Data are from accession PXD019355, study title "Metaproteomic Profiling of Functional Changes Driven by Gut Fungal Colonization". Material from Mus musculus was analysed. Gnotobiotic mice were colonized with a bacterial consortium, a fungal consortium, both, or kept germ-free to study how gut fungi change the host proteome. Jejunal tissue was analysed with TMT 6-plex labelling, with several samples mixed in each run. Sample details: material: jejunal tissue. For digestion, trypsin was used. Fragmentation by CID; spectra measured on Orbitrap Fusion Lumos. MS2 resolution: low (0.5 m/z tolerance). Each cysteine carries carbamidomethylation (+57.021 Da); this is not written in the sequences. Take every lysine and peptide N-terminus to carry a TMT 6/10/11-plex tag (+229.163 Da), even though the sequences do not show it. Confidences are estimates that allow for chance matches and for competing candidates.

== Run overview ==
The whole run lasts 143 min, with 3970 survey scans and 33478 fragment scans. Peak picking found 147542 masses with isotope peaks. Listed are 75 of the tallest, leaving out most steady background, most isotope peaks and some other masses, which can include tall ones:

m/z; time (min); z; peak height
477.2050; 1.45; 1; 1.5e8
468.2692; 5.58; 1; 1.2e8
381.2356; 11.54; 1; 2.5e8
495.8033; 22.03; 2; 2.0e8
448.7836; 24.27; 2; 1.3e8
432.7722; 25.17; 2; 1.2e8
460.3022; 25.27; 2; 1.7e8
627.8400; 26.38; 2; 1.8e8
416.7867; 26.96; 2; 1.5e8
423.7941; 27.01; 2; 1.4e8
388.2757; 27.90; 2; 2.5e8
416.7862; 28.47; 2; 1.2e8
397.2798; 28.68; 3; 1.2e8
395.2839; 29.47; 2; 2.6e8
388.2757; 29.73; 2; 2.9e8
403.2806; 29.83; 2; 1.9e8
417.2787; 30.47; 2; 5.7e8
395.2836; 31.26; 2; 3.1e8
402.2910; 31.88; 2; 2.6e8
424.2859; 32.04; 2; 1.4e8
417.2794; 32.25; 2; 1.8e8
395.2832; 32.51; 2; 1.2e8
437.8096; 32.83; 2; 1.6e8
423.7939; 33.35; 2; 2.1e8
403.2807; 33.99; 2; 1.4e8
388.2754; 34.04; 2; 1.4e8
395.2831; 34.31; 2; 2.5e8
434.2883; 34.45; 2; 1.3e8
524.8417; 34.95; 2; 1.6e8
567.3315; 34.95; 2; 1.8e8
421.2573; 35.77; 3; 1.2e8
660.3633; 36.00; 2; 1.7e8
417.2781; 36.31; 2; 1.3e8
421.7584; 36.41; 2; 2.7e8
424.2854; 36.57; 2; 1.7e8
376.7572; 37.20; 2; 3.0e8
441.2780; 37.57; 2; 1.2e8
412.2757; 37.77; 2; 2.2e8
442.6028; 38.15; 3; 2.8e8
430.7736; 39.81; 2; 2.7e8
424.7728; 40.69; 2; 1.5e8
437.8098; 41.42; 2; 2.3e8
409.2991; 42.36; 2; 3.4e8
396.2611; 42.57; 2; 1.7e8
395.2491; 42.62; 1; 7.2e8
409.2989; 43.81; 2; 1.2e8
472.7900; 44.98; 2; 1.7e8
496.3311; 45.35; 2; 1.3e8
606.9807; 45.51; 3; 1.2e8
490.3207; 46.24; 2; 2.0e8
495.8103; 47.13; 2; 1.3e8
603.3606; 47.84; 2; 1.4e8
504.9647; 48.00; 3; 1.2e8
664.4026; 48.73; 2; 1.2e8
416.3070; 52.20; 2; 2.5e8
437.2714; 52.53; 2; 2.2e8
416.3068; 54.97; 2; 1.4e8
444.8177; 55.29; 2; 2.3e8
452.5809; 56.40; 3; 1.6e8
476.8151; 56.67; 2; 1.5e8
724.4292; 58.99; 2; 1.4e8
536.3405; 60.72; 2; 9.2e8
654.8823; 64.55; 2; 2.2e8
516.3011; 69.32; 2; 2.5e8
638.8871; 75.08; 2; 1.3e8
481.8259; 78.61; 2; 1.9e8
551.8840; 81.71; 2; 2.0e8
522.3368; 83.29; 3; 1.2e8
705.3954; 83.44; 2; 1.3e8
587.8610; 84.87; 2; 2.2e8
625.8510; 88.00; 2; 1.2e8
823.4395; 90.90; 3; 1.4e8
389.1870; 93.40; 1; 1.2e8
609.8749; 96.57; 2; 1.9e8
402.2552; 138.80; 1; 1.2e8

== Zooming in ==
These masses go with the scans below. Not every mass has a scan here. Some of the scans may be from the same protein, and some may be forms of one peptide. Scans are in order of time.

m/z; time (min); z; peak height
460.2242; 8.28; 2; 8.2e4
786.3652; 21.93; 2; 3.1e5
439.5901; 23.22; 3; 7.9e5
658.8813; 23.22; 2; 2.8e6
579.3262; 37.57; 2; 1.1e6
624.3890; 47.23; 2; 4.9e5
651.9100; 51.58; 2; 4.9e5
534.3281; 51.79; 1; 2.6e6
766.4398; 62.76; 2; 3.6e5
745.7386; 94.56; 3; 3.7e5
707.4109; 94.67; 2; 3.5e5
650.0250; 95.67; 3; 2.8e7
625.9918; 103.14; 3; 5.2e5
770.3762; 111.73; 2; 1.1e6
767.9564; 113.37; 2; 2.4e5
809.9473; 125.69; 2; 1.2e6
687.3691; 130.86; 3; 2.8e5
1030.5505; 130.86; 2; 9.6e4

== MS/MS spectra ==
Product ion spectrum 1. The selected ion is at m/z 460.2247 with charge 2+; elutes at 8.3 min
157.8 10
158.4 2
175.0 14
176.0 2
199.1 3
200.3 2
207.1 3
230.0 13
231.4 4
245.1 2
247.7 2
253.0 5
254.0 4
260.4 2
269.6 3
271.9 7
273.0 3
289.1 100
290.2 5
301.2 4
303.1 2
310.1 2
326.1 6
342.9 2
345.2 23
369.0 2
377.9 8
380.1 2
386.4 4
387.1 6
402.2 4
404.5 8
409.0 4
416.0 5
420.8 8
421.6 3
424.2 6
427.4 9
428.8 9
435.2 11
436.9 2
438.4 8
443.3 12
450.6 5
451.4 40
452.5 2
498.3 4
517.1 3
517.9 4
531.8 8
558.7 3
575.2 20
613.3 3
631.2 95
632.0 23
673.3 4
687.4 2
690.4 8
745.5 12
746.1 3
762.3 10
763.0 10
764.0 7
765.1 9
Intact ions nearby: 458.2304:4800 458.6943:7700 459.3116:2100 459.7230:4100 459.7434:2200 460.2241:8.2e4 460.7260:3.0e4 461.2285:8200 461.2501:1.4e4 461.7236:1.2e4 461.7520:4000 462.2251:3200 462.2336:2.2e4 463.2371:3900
Peak assignments: y1 (175.0); y3 (289.1); b1 (345.2); y4-17 (387.1); b2 (402.2); y5-18 (443.3); prec-18^2 (451.4); b4-18 (498.3); y7 (575.2); b5 (631.2); b5 13C (632.0); b7 (745.5)
Best candidate: DGGGDGGR 98%

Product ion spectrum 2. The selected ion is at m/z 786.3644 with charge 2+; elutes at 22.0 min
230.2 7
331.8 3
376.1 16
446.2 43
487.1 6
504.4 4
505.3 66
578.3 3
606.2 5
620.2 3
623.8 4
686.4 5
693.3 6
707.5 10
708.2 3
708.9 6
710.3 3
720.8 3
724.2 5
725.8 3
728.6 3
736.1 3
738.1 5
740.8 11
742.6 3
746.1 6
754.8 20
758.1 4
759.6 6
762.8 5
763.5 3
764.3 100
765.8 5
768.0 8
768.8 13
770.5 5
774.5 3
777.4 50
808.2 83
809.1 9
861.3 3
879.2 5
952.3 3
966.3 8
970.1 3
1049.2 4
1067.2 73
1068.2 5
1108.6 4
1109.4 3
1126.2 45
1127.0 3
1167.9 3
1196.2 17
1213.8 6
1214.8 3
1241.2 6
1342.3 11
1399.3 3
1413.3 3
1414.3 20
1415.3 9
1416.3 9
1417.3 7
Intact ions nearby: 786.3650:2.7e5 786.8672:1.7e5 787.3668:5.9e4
Peak assignments: y1 (376.1); b2 (446.2); y2-18 (487.1); y2 (505.3); a3 (578.3); b3 (606.2); y3 (620.2); b4 (693.3); y4 (707.5); y5 (764.3); prec-18^2 (777.4); b5 (808.2); b5 13C (809.1); y6-18 (861.3); y6 (879.2); b7 (952.3); y7 (966.3); b8-18 (1049.2); b8 (1067.2); b8 13C (1068.2); y8 (1126.2); y8 13C (1127.0); b9 (1196.2)
Best candidate: TDCSDGSDEK 99%

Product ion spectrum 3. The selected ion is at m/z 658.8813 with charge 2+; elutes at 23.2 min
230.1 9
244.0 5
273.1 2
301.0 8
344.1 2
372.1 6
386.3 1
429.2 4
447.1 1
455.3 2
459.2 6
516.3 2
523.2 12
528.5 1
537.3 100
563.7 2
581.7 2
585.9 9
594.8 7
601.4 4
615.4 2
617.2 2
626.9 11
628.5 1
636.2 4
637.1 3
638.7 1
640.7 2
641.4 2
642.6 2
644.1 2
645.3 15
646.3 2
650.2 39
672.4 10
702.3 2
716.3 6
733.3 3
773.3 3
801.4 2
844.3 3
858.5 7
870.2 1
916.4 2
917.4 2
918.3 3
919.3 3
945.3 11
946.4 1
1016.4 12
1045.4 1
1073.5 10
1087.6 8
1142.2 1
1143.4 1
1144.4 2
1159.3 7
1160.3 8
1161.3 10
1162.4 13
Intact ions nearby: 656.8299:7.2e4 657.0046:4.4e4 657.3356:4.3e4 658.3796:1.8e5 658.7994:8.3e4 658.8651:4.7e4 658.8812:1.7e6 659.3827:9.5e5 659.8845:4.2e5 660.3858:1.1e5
Peak assignments: y2 (244.0); a1 (273.1); b1 (301.0); b2 (372.1); b3 (459.2); b4 (516.3); b7^2 (537.3); b8^2 (585.9); y3 (601.4); a5 (617.2); b5 (645.3); b5 13C (646.3); prec-18^2 (650.2); y4 (672.4); b6 (716.3); y6 (858.5); y7 (945.3); y7 13C (946.4); y8 (1016.4); b7 (1073.5)
Best candidate: AASGEAKPQ 99%

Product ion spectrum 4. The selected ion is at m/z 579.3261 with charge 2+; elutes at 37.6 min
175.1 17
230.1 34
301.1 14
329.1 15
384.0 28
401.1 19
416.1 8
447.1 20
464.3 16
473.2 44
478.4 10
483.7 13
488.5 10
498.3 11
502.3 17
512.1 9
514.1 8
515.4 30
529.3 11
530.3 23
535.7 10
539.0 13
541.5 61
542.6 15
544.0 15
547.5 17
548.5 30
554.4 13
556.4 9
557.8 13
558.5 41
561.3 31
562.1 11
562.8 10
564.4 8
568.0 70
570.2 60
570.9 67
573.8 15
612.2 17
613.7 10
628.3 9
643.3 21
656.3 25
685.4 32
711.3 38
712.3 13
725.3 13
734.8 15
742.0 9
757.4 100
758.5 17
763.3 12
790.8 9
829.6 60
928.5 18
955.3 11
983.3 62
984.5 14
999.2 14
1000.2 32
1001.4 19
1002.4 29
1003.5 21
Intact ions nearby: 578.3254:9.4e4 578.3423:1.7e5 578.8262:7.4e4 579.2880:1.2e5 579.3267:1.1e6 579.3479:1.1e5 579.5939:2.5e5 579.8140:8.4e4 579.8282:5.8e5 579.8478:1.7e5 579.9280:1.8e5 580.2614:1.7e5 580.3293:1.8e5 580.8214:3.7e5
Peak assignments: y1 (175.1); a1 (301.1); b1 (329.1); y3 (401.1); b2 (416.1); y4-17 (498.3); a3 (502.3); y4 (515.4); b3 (530.3); prec-18^2 (570.2); y5 (628.3); b4 (643.3); b5 (757.4); b5 13C (758.5); y7 (829.6); b7 (983.3); b7 13C (984.5)
Best candidate: VSNLNPER 99%

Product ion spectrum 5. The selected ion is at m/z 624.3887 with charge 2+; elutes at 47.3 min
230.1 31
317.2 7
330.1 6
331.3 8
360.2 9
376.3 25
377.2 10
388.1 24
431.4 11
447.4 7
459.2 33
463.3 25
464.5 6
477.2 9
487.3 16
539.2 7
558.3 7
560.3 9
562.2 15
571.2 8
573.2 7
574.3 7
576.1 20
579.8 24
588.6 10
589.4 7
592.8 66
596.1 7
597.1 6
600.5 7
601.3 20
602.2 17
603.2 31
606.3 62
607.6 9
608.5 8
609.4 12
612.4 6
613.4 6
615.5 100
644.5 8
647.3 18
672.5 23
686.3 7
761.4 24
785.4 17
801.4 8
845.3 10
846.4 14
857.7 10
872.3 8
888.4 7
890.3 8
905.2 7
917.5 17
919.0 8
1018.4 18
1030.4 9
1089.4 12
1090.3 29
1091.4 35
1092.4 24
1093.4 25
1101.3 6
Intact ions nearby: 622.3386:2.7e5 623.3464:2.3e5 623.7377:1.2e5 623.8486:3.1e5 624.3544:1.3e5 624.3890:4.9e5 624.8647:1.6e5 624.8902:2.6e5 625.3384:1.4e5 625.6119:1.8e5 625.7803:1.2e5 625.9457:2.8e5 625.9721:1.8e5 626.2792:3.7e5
Peak assignments: b1 (331.3); a2 (360.2); y1 (376.3); b2 (388.1); a3 (459.2); y2 (463.3); y2 13C (464.5); b3 (487.3); y3-18 (558.3); y3 (576.1); b4 (601.3); prec-18^2 (615.5); y4 (647.3); y5 (761.4); b6 (785.4); b7 (872.3); y7 (917.5)
Best candidate: TGVNAISK 99%

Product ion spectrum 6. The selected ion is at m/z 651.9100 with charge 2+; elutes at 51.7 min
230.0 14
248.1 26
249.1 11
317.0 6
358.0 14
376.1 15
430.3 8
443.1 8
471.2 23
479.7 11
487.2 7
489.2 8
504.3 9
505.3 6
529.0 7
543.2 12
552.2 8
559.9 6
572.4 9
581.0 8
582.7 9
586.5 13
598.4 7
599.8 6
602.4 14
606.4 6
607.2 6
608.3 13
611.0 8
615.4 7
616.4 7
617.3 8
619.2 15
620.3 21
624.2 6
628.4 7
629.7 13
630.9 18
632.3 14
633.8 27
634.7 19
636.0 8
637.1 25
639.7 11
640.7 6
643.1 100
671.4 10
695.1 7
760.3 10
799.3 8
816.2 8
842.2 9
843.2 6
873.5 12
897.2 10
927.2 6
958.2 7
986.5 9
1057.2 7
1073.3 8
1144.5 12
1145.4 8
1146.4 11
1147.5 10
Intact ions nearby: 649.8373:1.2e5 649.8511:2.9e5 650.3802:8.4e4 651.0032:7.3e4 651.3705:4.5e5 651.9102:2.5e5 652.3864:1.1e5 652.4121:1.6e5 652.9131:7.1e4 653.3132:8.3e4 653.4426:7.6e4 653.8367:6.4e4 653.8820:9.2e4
Peak assignments: y1 (376.1); y2 (504.3); prec-18^2 (643.1); y8 (986.5)
Best candidate: SVAAALGQK 65%; alternatively QTLGVAQK 10%; alternatively none of these 25%
The evidence is split between these peptides.

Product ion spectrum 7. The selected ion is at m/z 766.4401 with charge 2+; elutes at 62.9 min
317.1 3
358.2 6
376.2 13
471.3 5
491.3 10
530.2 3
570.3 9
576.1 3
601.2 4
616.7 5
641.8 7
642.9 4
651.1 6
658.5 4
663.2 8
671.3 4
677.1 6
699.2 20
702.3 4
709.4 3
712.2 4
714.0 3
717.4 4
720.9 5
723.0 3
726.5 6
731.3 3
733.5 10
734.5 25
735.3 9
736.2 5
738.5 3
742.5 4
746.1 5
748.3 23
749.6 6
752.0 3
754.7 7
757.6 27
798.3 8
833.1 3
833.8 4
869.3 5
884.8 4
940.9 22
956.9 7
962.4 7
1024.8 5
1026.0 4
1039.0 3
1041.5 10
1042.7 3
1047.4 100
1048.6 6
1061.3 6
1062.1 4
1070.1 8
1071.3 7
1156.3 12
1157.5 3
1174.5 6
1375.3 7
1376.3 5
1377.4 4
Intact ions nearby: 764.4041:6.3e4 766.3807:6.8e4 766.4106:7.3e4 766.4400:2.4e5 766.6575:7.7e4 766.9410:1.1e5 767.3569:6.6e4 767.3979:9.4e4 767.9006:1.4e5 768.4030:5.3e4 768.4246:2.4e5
Peak assignments: no assignments
Best candidate: unidentified

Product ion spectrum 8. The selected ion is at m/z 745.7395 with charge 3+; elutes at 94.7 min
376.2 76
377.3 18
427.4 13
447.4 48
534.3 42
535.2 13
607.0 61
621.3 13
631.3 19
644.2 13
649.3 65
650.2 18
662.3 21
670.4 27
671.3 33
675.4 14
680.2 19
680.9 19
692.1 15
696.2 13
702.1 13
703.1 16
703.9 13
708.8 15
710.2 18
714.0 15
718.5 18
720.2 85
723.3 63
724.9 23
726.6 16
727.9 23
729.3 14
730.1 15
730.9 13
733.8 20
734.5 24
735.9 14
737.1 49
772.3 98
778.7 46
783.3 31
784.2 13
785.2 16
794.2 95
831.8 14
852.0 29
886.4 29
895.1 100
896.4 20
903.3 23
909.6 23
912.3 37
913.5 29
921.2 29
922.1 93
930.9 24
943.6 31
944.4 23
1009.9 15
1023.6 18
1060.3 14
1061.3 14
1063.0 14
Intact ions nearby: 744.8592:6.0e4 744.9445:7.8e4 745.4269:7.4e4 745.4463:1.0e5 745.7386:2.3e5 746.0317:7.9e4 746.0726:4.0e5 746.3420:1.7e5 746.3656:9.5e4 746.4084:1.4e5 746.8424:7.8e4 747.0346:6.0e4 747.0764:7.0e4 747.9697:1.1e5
Peak assignments: y1 (376.2); y1 13C (377.3); y2 (447.4); y3 (534.3); y3 13C (535.2); b9^2 (607.0); y4-18 (631.3); y4 (649.3); y4 13C (650.2); b4 (670.4); b10^2 (671.3); y12^2 or b5 (783.3); b12^2 (794.2); b14^2 (895.1); y7 (1023.6)
Best candidate: NINVLEGNEQFVDSAK 99%

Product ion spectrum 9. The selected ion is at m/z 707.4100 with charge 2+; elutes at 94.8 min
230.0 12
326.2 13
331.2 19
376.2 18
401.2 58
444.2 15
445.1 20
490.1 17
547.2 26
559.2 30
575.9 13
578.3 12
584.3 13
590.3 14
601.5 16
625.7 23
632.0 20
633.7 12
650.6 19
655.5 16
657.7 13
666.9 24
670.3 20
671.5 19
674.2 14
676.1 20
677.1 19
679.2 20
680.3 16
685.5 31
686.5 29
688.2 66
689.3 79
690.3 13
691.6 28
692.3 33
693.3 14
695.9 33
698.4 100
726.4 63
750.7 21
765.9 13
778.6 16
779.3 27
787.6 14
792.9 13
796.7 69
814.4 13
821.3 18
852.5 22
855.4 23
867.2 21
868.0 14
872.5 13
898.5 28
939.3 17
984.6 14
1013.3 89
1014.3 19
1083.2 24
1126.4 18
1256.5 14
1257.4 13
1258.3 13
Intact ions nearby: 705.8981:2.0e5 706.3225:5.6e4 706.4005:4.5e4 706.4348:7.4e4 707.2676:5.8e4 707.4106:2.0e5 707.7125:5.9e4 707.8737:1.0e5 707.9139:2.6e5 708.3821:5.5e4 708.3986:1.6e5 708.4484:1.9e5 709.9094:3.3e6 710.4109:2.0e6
Peak assignments: b1 (331.2); y3 (401.2); b3 (559.2); b4-18 (670.3); b4 (688.2); prec-18^2 (698.4); y6 (726.4); y7 (855.4); b6 (898.5); b7 (1013.3); b7 13C (1014.3); b8 (1126.4)
Best candidate: TVEEPLDLIR 99%

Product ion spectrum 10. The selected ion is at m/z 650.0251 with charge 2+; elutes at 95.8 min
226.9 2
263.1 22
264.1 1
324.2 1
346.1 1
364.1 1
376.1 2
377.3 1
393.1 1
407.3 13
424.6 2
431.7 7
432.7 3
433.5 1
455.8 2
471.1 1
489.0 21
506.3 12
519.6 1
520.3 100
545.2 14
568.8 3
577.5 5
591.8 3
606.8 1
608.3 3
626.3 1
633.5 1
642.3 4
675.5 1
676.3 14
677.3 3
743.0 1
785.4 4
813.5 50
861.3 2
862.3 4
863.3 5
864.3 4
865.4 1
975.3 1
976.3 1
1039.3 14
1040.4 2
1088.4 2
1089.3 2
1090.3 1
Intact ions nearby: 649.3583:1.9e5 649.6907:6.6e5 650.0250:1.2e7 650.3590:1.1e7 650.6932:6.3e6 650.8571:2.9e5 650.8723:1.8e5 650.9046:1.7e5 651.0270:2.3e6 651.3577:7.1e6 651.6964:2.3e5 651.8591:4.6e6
Peak assignments: no assignments
Best candidate: unassigned

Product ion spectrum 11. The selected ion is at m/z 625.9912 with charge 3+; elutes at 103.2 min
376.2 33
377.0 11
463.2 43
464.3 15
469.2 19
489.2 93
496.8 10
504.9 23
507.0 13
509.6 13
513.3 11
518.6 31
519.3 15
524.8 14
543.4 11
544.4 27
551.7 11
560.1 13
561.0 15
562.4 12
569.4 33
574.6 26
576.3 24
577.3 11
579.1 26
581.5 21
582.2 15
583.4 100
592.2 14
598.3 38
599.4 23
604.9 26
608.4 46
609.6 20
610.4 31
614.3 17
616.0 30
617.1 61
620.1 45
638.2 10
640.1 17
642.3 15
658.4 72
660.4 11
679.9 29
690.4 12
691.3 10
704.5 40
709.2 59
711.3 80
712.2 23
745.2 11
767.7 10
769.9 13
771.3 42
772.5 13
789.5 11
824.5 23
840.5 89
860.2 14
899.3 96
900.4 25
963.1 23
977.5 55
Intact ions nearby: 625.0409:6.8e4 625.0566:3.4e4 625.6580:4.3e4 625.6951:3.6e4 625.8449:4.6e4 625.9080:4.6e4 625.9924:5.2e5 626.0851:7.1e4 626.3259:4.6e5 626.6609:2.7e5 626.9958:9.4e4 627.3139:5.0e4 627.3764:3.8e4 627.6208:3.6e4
Peak assignments: y3 (469.2); y7^2 (489.2); b7^2 (583.4); y4 (598.3); prec-18^3 (620.1); b8^2 (640.1); b3 (658.4); b9^2 (704.5); y5 (711.3); y5 13C (712.2); b10^2 (769.9); b4 (771.3); b4 13C (772.5); y6 (840.5); y7 (977.5)
Best candidate: LWELQHEIEMYR 99%

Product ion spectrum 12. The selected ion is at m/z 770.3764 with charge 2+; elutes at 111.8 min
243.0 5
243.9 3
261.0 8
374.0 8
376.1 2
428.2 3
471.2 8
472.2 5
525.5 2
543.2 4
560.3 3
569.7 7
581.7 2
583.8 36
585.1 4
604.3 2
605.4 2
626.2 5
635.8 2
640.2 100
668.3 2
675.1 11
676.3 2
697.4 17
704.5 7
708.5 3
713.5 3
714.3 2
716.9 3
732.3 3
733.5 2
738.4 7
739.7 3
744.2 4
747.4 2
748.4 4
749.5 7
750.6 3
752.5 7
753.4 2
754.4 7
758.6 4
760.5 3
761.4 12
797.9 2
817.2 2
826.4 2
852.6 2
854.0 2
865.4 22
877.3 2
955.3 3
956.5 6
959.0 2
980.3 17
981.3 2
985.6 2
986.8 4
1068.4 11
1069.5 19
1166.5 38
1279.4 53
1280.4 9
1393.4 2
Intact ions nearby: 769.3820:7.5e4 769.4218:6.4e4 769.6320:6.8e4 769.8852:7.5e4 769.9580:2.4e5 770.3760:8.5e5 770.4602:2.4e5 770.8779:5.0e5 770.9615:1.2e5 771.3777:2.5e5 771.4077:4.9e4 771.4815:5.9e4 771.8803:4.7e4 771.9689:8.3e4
Peak assignments: y2-18 (243.0); y2 (261.0); y3 (374.0); b2-18 (471.2); y4-17 (543.2); y4 (560.3); b3-18 (585.1); y5 (675.1); y5 13C (676.3); prec-18^2 (761.4); b5 (865.4); b6 (980.3); b6 13C (981.3); b7 (1166.5); b8 (1279.4); b8 13C (1280.4)
Best candidate: VCNYVDWIQN 75%; alternatively none of these 25%

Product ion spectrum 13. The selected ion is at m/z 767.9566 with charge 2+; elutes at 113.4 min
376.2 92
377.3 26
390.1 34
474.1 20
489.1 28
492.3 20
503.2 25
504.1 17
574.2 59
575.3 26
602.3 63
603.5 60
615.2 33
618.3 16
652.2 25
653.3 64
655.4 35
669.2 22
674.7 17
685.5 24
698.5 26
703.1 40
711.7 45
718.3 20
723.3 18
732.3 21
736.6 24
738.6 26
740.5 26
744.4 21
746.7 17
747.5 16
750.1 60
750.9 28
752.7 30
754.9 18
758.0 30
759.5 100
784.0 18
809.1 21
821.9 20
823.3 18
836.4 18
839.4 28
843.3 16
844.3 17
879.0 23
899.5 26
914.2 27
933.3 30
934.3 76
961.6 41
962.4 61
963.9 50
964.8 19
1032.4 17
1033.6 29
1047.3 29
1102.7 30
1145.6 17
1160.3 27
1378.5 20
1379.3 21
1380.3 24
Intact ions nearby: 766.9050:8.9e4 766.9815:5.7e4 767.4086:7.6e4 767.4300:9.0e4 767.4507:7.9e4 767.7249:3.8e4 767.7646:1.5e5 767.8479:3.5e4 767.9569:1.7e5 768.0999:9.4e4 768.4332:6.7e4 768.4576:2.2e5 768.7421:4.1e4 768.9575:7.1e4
Peak assignments: no assignments
Best candidate: unknown

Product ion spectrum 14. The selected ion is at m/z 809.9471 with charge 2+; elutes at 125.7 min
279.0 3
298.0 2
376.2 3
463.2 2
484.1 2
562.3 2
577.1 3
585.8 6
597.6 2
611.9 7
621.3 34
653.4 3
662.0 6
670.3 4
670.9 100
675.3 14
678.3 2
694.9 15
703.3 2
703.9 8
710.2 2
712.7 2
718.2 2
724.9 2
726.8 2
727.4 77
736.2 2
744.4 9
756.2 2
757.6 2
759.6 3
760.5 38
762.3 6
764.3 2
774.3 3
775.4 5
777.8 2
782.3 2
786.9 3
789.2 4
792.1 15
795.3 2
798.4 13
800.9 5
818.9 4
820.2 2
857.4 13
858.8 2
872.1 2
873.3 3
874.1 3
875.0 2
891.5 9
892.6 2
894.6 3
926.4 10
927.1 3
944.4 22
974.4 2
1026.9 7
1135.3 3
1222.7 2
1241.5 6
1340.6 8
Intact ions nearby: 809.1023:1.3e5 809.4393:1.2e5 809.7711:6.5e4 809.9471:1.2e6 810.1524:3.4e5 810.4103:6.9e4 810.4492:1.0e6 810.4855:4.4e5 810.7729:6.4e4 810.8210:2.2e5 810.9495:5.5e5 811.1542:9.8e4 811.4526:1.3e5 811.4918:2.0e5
Peak assignments: y6 (675.3); b5-17 (727.4); b5 (744.4); y7 (762.3); prec-18^2 (800.9); b6 (857.4); b7-18 (926.4); b7 (944.4); b10 (1241.5); b11 (1340.6)
Best candidate: LQSGELSPEAVLF 85%; alternatively none of these 15%

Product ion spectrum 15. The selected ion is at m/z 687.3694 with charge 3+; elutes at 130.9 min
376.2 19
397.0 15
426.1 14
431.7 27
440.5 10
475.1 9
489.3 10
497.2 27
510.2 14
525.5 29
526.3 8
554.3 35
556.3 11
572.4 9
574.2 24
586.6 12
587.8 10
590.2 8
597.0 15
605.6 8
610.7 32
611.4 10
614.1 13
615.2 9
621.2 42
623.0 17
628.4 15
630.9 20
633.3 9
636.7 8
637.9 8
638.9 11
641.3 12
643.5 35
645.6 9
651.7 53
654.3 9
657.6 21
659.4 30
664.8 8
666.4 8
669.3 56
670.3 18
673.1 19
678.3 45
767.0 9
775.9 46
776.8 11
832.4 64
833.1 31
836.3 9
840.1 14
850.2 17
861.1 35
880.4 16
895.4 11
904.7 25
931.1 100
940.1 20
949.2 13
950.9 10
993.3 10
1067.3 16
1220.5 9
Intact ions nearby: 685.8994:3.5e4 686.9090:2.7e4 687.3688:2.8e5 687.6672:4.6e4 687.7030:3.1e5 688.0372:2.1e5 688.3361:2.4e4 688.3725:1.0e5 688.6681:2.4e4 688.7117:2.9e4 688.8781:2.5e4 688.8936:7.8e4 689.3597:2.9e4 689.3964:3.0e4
Peak assignments: y5 (510.2); b9^2 (554.3); b10^2 (610.7); b13^2 (775.9); b14^2 (832.4); b15^2 (861.1); b6 (880.4); b16^2 (904.7); b17-18^2 (931.1); b17^2 (940.1); b10 (1220.5)
Best candidate: TYITTALGGICGIIGSAY 90%

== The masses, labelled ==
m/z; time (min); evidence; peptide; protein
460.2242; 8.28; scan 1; DGGGDGGR; Tars1
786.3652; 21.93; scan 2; TDCSDGSDEK; St14
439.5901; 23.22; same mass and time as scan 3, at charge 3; AASGEAKPQ; H1-2
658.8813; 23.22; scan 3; AASGEAKPQ; H1-2
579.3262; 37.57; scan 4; VSNLNPER; Ptbp1
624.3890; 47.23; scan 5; TGVNAISK; Actr3
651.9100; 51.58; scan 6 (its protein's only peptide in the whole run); SVAAALGQK (uncertain); Myh15, if the peptide is right (rests on one peptide)
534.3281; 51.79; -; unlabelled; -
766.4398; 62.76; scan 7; unlabelled; -
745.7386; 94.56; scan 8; NINVLEGNEQFVDSAK; Prss2
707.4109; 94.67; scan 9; TVEEPLDLIR; Lsm3
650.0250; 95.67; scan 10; unlabelled; -
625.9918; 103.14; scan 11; LWELQHEIEMYR; Faah
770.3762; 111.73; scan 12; VCNYVDWIQN (uncertain); Prss2 (or a close relative), if the peptide is right
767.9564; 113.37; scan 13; unlabelled; -
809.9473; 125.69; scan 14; LQSGELSPEAVLF; Faah
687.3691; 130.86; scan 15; TYITTALGGICGIIGSAY; Ndufa11
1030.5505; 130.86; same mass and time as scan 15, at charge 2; TYITTALGGICGIIGSAY; Ndufa11

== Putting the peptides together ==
- Scans 11 and 14: 2 peptides of Fatty-acid amide hydrolase 1 (Faah, O08914). These scans cover residues 86-98 and 444-455 of its 579 residues.